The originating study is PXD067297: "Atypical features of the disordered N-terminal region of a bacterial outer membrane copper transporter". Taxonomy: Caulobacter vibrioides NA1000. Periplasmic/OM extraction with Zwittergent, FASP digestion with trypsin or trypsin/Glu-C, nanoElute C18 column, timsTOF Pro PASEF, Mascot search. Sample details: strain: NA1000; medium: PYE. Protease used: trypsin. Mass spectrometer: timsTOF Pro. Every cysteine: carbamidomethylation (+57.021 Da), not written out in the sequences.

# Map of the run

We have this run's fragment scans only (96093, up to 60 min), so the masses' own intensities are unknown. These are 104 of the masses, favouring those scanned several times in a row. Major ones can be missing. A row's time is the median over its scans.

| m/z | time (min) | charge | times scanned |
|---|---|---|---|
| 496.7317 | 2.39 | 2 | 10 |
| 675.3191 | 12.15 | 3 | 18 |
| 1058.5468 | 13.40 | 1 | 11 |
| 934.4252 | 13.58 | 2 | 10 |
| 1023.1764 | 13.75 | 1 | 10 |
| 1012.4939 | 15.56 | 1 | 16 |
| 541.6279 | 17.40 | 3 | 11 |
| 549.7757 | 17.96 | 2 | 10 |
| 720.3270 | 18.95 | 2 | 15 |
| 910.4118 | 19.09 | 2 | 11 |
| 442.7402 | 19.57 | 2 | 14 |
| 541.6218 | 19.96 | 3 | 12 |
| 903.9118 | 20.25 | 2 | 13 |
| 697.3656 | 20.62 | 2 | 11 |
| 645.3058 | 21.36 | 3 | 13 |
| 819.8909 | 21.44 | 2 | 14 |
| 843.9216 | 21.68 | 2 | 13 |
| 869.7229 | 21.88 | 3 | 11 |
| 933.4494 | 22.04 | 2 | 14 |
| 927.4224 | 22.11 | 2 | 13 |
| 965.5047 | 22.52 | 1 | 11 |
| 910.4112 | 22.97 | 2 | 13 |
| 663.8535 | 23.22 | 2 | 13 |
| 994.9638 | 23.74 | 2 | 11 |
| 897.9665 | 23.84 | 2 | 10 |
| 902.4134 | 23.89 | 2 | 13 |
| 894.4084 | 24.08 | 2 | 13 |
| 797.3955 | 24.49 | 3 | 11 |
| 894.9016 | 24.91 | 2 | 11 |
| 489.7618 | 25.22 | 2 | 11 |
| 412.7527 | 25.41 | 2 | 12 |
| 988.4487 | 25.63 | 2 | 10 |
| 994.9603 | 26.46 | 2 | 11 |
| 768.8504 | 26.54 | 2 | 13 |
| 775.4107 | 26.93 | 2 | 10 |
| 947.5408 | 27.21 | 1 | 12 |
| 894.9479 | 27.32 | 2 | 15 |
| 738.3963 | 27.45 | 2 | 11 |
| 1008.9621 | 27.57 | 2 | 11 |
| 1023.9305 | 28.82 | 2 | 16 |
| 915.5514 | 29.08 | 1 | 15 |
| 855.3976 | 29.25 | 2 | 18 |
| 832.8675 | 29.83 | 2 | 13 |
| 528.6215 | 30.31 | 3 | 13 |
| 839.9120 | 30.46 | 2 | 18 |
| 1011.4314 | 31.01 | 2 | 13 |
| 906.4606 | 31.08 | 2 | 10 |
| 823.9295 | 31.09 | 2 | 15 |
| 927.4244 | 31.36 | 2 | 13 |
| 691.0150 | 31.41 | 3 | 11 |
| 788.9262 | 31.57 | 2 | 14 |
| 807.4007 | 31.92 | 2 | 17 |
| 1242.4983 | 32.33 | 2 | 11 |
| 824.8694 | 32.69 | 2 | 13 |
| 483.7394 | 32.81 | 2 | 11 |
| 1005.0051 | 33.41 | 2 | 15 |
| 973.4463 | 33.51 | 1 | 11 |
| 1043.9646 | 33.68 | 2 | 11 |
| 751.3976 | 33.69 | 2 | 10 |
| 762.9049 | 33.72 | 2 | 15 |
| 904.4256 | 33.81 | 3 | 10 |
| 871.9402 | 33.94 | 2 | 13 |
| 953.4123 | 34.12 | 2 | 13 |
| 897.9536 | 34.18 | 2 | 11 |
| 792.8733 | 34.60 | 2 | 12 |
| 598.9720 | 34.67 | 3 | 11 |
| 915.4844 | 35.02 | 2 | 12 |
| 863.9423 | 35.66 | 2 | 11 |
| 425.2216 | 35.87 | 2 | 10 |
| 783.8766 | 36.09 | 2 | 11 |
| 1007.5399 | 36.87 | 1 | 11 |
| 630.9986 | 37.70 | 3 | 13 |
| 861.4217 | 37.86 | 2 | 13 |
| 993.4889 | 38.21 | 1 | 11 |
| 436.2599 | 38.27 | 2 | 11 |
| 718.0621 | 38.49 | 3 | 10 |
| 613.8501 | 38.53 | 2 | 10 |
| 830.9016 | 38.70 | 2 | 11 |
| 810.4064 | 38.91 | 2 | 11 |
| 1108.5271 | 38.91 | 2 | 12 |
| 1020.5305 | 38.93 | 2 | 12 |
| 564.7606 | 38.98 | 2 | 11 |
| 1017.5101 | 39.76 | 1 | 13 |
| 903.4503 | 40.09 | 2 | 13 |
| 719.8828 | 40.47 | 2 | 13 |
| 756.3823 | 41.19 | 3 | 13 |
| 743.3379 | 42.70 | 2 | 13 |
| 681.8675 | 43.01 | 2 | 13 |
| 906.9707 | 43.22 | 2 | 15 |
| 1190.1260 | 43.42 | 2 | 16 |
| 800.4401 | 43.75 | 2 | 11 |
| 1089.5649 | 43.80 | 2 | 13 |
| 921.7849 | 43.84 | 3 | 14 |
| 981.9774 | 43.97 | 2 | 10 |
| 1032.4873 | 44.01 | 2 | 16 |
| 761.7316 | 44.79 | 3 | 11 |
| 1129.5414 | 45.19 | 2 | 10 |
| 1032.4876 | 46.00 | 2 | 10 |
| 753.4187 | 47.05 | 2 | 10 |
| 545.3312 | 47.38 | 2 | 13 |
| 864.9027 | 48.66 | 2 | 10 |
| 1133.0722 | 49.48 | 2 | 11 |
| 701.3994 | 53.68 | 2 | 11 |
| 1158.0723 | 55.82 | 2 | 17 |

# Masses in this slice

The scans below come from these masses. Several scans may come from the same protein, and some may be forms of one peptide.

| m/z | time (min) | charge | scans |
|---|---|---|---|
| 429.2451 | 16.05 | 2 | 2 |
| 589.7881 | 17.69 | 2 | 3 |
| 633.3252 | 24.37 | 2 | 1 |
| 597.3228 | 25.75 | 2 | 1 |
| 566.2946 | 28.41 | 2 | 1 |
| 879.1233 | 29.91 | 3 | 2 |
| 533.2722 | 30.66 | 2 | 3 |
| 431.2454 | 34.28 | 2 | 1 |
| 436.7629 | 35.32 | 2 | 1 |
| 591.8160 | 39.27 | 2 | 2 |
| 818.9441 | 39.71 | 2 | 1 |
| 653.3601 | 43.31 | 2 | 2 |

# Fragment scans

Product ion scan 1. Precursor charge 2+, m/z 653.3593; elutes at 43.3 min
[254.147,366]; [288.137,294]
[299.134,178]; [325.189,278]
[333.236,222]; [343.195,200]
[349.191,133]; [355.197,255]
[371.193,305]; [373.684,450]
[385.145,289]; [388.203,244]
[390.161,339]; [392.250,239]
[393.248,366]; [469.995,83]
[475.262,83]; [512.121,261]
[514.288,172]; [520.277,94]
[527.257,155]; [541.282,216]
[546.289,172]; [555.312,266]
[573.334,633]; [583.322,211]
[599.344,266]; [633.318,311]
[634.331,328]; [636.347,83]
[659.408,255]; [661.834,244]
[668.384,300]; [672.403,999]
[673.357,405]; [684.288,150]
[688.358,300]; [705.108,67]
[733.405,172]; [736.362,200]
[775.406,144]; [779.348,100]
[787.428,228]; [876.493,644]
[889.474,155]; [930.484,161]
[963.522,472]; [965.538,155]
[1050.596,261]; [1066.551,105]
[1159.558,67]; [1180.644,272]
Peak labels:
| m/z | ion |
|---|---|
| 254.147 | b3-18 |
| 325.189 | b4-18 |
| 343.195 | b4 |
| 573.334 | y5 |
| 672.403 | y6 |
| 876.493 | y8 |
| 963.522 | y9 |
Likeliest peptide: ALSASGFVVDIAR
Probability: 90%
Source protein: Two-component response regulator (CCNA_01362, A0A0H3C740)

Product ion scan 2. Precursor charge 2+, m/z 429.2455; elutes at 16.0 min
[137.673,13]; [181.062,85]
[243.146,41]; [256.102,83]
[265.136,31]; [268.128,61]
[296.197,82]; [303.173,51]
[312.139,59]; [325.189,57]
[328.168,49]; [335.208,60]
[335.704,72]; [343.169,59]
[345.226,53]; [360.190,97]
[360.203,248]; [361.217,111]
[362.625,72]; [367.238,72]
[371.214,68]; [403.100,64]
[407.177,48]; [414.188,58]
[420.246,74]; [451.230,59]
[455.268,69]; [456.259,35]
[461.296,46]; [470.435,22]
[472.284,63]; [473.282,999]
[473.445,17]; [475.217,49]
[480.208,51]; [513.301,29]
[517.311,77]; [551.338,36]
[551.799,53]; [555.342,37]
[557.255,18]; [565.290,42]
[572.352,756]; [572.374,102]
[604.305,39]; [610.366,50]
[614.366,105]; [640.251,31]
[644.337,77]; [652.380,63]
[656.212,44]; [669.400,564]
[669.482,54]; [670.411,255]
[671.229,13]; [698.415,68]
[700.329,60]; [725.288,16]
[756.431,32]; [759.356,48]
Peak labels:
| m/z | ion |
|---|---|
| 268.128 | b3-18 |
| 303.173 | y3 |
| 335.208 | y7^2 |
| 343.169 | y4-17 |
| 360.203 | y4 |
| 420.246 | parent-18^2 |
| 456.259 | y5-17 |
| 473.282 | y5 |
| 572.352 | y6 |
| 652.380 | y7-17 |
| 669.400 | y7 |
| 756.431 | y8 |
Likeliest peptide: TSPVIGAGR
Probability: 99%
Source protein: Two-component response regulator (CCNA_01362, A0A0H3C740)

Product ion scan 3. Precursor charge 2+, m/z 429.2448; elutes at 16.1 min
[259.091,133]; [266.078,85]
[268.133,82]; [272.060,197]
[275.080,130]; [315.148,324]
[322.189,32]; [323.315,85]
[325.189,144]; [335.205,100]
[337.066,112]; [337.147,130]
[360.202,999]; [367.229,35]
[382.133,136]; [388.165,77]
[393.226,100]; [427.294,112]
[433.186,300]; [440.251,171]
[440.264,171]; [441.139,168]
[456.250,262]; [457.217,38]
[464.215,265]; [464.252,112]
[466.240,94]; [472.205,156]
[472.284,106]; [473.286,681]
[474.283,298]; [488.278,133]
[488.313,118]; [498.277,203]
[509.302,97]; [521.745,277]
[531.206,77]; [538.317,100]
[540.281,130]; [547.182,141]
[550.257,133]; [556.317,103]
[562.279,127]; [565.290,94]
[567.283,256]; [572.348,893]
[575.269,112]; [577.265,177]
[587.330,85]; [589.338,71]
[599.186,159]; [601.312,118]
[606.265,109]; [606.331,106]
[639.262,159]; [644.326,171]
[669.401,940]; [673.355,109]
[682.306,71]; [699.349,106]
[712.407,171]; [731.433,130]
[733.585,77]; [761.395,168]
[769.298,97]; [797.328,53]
The same precursor as scan 2 and at about the same time. Shared peaks include that scan's y4, y5, y6, y7 and y7^2.
Peak labels:
| m/z | ion |
|---|---|
| 268.133 | b3-18 |
| 335.205 | y7^2 |
| 360.202 | y4 |
| 456.250 | y5-17 |
| 473.286 | y5 |
| 572.348 | y6 |
| 669.401 | y7 |
Likeliest peptide: TSPVIGAGR
Probability: 95%
Source protein: Two-component response regulator (CCNA_01362, A0A0H3C740)

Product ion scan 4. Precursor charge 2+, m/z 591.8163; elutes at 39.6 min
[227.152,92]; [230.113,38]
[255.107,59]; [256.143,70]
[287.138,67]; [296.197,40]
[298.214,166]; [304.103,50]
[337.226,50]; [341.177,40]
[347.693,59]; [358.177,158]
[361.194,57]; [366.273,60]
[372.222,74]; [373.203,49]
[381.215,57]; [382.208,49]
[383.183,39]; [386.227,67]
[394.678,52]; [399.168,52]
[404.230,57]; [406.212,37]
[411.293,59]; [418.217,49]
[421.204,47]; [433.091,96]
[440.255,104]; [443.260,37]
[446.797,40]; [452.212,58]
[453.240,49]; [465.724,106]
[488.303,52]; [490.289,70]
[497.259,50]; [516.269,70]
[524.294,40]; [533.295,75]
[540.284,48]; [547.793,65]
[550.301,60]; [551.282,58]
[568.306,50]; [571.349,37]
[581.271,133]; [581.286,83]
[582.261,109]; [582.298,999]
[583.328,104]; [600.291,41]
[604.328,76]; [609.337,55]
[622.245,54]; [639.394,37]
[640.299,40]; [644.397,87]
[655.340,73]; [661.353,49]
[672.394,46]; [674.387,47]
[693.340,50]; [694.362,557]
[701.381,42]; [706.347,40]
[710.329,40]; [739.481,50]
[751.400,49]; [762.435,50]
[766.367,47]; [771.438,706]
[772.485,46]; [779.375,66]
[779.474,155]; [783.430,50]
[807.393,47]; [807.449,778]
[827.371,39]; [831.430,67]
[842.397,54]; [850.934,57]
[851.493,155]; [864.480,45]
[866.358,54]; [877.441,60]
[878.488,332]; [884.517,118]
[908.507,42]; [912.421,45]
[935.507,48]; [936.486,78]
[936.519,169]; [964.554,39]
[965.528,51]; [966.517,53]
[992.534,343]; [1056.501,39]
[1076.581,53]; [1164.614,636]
Peak labels:
| m/z | ion |
|---|---|
| 230.113 | y3-18 |
| 287.138 | y4-18 |
| 347.693 | b6^2 |
| 358.177 | y5-18 |
| 361.194 | b3 |
| 404.230 | b7^2 |
| 418.217 | b4 |
| 581.286 | b5 |
| 694.362 | b6 |
| 807.449 | b7 |
| 878.488 | b8 |
| 935.507 | b9 |
| 992.534 | b10 |
Likeliest peptide: RGFGYLLAGGTA
Probability: 99%
Source protein: Two-component response regulator (CCNA_01362, A0A0H3C740)
Likely co-fragmented peptide: LALLPSGVVQGK, charge 2, m/z 591.37; its peaks: b3 298.214, b4 411.293, y7 674.387, y8 771.438, y9 884.517

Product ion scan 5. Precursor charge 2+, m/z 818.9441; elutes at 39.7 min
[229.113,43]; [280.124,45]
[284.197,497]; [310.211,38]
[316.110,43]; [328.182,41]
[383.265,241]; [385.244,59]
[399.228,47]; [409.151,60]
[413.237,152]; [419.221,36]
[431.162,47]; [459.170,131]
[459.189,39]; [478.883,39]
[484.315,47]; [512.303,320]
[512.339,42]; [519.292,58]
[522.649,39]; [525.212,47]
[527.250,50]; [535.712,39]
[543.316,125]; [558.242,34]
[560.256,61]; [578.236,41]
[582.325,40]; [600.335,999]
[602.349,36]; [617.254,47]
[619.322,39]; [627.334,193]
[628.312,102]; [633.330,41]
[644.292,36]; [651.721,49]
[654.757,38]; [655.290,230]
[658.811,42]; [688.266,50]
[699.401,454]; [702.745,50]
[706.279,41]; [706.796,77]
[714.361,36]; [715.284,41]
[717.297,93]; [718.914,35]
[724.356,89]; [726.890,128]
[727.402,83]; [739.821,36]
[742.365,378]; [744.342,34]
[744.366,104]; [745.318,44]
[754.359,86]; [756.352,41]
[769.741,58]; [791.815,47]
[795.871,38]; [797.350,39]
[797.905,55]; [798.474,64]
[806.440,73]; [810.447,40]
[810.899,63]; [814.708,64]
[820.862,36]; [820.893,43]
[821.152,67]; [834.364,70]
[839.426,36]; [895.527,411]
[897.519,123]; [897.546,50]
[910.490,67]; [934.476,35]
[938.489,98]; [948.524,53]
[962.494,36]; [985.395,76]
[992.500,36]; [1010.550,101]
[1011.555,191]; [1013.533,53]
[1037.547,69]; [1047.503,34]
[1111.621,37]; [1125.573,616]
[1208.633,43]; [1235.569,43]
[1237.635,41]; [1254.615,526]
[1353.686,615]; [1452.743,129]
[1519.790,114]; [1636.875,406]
Peak labels:
| m/z | ion |
|---|---|
| 284.197 | b3 |
| 383.265 | b4 |
| 459.170 | VEDD internal |
| 484.315 | a5 |
| 512.303 | b5 |
| 543.316 | y5 |
| 582.325 | y6-18 |
| 600.335 | y6 |
| 627.334 | b6 |
| 699.401 | y7 |
| 724.356 | b7-18 |
| 726.890 | y14^2 |
| 742.365 | b7 |
| 798.474 | y8 |
| 839.426 | b8 |
| 895.527 | y9 |
| 910.490 | a9 |
| 938.489 | b9 |
| 1010.550 | y10 |
| 1037.547 | b10 |
| 1125.573 | y11 |
| 1254.615 | y12 |
| 1353.686 | y13 |
| 1452.743 | y14 |
| 1636.875 | parent |
Likeliest peptide: ALVVEDDPVVGPDLAK
Probability: 99%
Source protein: Two-component response regulator (CCNA_01362, A0A0H3C740)

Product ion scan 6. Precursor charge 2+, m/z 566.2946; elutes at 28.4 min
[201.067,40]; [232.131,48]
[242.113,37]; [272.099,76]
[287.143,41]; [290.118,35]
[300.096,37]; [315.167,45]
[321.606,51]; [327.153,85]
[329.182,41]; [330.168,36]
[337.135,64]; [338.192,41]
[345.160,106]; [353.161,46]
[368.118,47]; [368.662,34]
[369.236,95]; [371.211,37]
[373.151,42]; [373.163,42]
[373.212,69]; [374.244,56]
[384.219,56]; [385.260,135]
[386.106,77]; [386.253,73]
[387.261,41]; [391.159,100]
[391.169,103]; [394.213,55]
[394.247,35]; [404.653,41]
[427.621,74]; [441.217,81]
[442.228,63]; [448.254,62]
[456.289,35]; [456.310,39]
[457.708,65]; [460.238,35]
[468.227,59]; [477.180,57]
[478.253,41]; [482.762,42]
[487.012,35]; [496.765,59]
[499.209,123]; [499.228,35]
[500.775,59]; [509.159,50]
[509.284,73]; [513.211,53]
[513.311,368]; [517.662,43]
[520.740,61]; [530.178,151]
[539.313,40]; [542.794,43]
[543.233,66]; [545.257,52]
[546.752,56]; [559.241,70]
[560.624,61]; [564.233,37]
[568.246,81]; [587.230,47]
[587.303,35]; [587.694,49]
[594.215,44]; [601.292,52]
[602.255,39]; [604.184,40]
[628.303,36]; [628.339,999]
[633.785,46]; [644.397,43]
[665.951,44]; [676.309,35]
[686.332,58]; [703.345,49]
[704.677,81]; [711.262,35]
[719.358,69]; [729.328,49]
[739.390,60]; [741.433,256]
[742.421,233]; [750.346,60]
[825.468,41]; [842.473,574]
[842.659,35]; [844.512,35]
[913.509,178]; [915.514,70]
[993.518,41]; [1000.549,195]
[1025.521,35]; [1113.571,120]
Peak labels:
| m/z | ion |
|---|---|
| 201.067 | b2-18 |
| 290.118 | b3 |
| 330.168 | TLD internal |
| 371.211 | y7^2 |
| 373.151 | b4-18 |
| 373.212 | SATL internal |
| 385.260 | y3 |
| 391.169 | b4 |
| 448.254 | y9-18^2 |
| 456.289 | y4 |
| 500.775 | y10^2 |
| 513.311 | y5 |
| 628.339 | y6 |
| 676.309 | b7 |
| 729.328 | b8-18 |
| 741.433 | y7 |
| 842.473 | y8 |
| 913.509 | y9 |
| 1000.549 | y10 |
Likeliest peptide: MSATLDGAPIR
Probability: 99%
Source protein: Two-component response regulator (CCNA_01362, A0A0H3C740)

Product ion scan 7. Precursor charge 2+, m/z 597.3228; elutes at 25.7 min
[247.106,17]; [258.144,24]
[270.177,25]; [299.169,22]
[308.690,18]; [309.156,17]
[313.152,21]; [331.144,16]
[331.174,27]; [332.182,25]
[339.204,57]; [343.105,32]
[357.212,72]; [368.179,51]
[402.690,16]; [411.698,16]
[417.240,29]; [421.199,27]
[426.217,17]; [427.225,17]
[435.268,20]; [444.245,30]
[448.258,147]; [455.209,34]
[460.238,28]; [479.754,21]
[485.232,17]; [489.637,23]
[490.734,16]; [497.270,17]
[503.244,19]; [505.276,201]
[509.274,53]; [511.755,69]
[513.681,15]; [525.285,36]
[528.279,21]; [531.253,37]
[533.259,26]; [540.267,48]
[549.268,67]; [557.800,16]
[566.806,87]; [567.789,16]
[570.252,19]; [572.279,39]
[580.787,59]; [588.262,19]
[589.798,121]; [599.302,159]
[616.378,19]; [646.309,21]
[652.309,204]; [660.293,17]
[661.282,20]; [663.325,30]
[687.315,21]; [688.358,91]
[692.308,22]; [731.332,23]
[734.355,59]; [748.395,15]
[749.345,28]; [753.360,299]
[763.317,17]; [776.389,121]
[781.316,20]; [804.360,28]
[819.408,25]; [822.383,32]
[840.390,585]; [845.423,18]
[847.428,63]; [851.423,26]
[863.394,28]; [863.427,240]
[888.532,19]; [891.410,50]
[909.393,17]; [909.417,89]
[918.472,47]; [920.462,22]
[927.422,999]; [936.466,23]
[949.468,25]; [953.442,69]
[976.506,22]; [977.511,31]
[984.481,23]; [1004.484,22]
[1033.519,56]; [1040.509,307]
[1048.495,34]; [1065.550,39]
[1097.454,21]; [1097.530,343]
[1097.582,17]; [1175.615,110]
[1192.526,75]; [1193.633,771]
Peak labels:
| m/z | ion |
|---|---|
| 258.144 | y2-17 |
| 417.240 | y4 |
| 460.238 | b9^2 |
| 663.325 | y6 |
| 734.355 | y7 |
| 847.428 | y8 |
| 918.472 | y9 |
| 1048.495 | y10-17 |
| 1065.550 | y10 |
| 1193.633 | parent |
Likeliest peptide: KFAIAMDAAQK
Probability: 90%
Source protein: Outer membrane protein (CCNA_03678, A0A0H3CFM0)

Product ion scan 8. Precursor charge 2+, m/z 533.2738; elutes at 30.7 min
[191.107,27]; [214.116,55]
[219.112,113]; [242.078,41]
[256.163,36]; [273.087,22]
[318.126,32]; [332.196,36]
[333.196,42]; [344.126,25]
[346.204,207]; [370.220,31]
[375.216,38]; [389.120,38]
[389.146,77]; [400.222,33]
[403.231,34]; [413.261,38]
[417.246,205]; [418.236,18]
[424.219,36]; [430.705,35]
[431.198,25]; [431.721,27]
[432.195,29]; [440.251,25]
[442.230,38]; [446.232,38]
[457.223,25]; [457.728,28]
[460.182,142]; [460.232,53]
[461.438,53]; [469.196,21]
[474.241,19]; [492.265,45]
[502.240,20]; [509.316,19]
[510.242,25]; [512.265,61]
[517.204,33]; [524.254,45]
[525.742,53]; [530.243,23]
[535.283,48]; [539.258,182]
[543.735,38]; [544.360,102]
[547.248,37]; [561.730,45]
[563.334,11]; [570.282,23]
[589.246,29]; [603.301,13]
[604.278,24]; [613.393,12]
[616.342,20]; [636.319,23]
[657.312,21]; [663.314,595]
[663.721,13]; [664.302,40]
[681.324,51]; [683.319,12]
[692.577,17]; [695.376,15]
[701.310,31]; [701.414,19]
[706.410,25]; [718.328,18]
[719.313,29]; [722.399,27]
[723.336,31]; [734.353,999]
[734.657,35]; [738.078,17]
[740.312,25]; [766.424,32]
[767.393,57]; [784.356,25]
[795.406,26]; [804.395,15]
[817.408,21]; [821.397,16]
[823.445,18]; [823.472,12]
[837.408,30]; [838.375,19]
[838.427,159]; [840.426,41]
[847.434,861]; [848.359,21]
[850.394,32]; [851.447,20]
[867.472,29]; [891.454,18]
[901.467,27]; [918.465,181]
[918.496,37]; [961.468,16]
Against scan 7, the neutral mass is about 128.10 Da lighter. The peaks in common include that scan's y4, y6, y7, y8 and y9.
Peak labels:
| m/z | ion |
|---|---|
| 219.112 | b2 |
| 256.163 | AIA internal |
| 332.196 | b3 |
| 346.204 | y3 |
| 389.146 | AMDA internal |
| 400.222 | y4-17 |
| 403.231 | b4 |
| 417.246 | y4 |
| 424.219 | y8^2 |
| 431.198 | IAMD internal |
| 663.314 | y6 |
| 734.353 | y7 |
| 847.434 | y8 |
| 918.465 | y9 |
Likeliest peptide: FAIAMDAAQK
Probability: 99%
Source protein: Outer membrane protein (CCNA_03678, A0A0H3CFM0)

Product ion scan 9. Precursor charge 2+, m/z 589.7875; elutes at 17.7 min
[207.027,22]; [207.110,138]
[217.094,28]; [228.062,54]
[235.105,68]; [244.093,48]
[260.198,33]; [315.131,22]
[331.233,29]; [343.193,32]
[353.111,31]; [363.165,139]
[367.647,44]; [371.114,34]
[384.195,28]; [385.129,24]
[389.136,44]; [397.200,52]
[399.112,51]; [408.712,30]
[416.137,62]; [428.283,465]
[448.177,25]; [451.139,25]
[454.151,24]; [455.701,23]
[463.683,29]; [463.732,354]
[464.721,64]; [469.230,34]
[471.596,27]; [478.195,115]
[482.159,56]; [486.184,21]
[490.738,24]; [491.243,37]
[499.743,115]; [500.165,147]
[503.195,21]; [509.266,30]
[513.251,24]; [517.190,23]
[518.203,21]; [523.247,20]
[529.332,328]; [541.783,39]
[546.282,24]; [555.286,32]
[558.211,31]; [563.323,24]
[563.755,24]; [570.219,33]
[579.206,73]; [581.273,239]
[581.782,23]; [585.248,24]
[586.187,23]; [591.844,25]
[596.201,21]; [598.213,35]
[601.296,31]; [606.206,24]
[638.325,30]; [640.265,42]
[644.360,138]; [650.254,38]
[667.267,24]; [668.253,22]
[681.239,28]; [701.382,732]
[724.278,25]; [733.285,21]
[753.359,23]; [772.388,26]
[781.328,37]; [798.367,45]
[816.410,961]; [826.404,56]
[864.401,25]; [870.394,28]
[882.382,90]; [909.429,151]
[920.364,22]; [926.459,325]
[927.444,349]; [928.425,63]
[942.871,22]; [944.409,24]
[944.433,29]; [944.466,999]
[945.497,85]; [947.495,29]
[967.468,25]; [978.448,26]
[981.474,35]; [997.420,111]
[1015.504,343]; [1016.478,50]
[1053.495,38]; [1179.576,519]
Peak labels:
| m/z | ion |
|---|---|
| 207.110 | a2 |
| 217.094 | b2-18 |
| 235.105 | b2 |
| 244.093 | QD internal |
| 260.198 | y2 |
| 315.131 | AQD internal |
| 331.233 | y3 |
| 363.165 | b3 |
| 408.712 | y8^2 |
| 416.137 | QDGD internal |
| 428.283 | y4 |
| 463.732 | y9-18^2 |
| 478.195 | b4 |
| 499.743 | y10-17^2 |
| 529.332 | y5 |
| 581.273 | parent-17^2 |
| 644.360 | y6 |
| 701.382 | y7 |
| 733.285 | b7-18 |
| 816.410 | y8 |
| 926.459 | y9-18 |
| 927.444 | y9-17 |
| 944.466 | y9 |
| 1015.504 | y10 |
Likeliest peptide: YAQDGDTPALK
Probability: 99%
Source protein: Outer membrane protein (CCNA_03678, A0A0H3CFM0)

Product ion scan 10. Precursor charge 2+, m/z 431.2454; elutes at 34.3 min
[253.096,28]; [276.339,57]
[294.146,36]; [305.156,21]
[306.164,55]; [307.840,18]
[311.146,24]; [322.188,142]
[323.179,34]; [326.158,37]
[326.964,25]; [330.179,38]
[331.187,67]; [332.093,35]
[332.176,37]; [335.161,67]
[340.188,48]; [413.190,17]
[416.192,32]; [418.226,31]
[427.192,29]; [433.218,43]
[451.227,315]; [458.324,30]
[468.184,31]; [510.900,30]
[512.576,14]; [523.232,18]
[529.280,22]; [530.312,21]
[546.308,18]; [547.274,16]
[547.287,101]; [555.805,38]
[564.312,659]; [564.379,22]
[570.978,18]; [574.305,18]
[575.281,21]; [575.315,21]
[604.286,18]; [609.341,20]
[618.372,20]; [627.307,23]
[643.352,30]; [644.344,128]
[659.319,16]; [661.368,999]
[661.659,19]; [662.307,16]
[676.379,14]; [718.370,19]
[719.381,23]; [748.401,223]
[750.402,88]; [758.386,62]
Peak labels:
| m/z | ion |
|---|---|
| 305.156 | y2-17 |
| 322.188 | y2 |
| 331.187 | y5^2 |
| 340.188 | PLE internal |
| 433.218 | y3-18 |
| 451.227 | y3 |
| 546.308 | y4-18 |
| 547.287 | y4-17 |
| 564.312 | y4 |
| 643.352 | y5-18 |
| 644.344 | y5-17 |
| 661.368 | y5 |
| 748.401 | y6 |
Likeliest peptide: LSPLEFR
Probability: 99%
Source protein: Two-component response regulator (CCNA_01362, A0A0H3C740)

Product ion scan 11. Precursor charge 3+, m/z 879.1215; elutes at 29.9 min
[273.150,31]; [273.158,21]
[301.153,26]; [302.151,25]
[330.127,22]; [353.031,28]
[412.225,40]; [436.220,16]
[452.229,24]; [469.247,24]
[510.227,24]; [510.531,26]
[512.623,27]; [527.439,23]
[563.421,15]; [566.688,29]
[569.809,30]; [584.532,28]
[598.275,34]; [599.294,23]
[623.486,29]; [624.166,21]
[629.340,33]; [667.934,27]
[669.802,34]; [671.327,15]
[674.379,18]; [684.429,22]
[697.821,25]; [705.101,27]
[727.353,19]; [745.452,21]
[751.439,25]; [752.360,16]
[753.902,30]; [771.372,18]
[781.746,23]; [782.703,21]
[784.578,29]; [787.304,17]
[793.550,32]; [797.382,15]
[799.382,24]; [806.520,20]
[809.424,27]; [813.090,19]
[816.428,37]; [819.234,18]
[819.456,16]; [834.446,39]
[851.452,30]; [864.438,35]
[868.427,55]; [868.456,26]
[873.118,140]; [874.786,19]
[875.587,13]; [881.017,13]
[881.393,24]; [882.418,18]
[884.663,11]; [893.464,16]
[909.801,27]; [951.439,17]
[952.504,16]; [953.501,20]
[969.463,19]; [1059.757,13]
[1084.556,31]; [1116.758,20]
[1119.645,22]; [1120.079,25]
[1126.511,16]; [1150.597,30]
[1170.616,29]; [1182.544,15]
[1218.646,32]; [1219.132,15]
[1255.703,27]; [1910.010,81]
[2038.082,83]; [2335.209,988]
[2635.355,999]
Peak labels:
| m/z | ion |
|---|---|
| 273.158 | a4 |
| 301.153 | b4 |
| 469.247 | b6 |
| 598.275 | b7 |
| 797.382 | b9 |
| 868.427 | b10 |
| 873.118 | parent-18^3 |
| 951.439 | b11-18 |
| 969.463 | b11 |
| 1218.646 | y25^2 |
| 1255.703 | y13 |
| 1910.010 | y20 |
| 2038.082 | y21 |
| 2335.209 | y24 |
| 2635.355 | parent |
Likeliest peptide: GAATPAEQAATPDAKPAATVPTLAGETK
Probability: 90%
Source protein: Outer membrane protein (CCNA_03678, A0A0H3CFM0)

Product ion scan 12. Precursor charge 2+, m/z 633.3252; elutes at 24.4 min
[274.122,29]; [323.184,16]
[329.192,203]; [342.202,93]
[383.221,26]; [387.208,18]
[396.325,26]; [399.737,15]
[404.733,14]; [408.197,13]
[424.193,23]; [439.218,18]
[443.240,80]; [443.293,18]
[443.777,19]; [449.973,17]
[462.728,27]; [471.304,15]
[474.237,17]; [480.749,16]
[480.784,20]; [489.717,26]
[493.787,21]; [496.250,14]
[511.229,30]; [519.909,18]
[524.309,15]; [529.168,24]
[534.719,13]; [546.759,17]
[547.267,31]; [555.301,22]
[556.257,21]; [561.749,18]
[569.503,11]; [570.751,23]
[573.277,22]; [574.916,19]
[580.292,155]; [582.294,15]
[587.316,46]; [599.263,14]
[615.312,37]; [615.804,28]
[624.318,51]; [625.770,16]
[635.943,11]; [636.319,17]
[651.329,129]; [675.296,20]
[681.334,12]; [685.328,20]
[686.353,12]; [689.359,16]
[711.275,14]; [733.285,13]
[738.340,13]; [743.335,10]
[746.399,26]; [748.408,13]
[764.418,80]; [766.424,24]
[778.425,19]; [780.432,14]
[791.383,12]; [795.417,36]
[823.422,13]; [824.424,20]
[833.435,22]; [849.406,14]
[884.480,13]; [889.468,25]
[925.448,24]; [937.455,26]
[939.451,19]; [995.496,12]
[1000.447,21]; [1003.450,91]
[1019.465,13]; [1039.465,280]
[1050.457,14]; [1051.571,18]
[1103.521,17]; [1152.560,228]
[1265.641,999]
Peak labels:
| m/z | ion |
|---|---|
| 329.192 | y3 |
| 342.202 | b3 |
| 443.240 | y4 |
| 462.728 | y8^2 |
| 511.229 | y9-18^2 |
| 580.292 | y5 |
| 615.312 | b5 |
| 624.318 | parent-18^2 |
| 651.329 | y6 |
| 686.353 | b6 |
| 764.418 | y7 |
| 795.417 | a7 |
| 823.422 | b7 |
| 937.455 | b8 |
| 1039.465 | y9 |
| 1152.560 | y10 |
| 1265.641 | parent |
Likeliest peptide: LLDCLAHNPGR
Probability: 99%
Source protein: Two-component response regulator (CCNA_01362, A0A0H3C740)

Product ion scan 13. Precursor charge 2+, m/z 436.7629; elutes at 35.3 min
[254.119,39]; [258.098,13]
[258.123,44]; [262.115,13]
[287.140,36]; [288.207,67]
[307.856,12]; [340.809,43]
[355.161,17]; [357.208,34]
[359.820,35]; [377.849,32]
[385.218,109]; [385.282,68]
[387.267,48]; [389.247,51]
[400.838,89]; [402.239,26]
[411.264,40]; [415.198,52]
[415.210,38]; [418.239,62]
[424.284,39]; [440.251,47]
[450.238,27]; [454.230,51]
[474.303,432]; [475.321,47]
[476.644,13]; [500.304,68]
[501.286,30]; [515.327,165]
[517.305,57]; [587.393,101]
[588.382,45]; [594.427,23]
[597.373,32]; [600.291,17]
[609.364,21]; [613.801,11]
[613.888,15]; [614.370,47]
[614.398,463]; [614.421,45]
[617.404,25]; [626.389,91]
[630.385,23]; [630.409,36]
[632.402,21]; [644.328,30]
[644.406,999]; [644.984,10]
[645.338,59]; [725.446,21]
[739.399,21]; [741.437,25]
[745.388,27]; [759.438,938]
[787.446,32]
Peak labels:
| m/z | ion |
|---|---|
| 288.207 | y2 |
| 387.267 | y3 |
| 474.303 | y4 |
| 587.393 | y5 |
| 626.389 | y6-18 |
| 644.406 | y6 |
| 741.437 | y7-18 |
| 759.438 | y7 |
Likeliest peptide: LDGLSVLR
Probability: 99%
Source protein: Two-component response regulator (CCNA_01362, A0A0H3C740)

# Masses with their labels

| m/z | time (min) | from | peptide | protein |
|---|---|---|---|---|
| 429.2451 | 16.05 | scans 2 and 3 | TSPVIGAGR | Two-component response regulator (A0A0H3C740) |
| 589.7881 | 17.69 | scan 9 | YAQDGDTPALK | Outer membrane protein (A0A0H3CFM0) |
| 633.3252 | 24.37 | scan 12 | LLDCLAHNPGR | Two-component response regulator (A0A0H3C740) |
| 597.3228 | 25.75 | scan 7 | KFAIAMDAAQK | Outer membrane protein (A0A0H3CFM0) |
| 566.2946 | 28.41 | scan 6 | MSATLDGAPIR | Two-component response regulator (A0A0H3C740) |
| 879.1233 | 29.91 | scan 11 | GAATPAEQAATPDAKPAATVPTLAGETK | Outer membrane protein (A0A0H3CFM0) |
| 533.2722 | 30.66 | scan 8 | FAIAMDAAQK | Outer membrane protein (A0A0H3CFM0) |
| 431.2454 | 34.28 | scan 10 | LSPLEFR | Two-component response regulator (A0A0H3C740) |
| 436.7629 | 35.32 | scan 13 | LDGLSVLR | Two-component response regulator (A0A0H3C740) |
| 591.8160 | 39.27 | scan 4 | RGFGYLLAGGTA | Two-component response regulator (A0A0H3C740) |
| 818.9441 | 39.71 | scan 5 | ALVVEDDPVVGPDLAK | Two-component response regulator (A0A0H3C740) |
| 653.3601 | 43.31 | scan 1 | ALSASGFVVDIAR | Two-component response regulator (A0A0H3C740) |

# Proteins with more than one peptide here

- Scans 1, 2, 3, 4, 5, 6, 10, 12 and 13: 8 peptides of Two-component response regulator (CCNA_01362, A0A0H3C740). These scans cover residues 4-32, 58-65, 124-132, 140-168 and 211-222 of its 222 residues.
- Scans 7, 8, 9 and 11: 4 peptides of Outer membrane protein (CCNA_03678, A0A0H3CFM0). These scans cover residues 29-56, 89-99 and 163-173 of its 208 residues.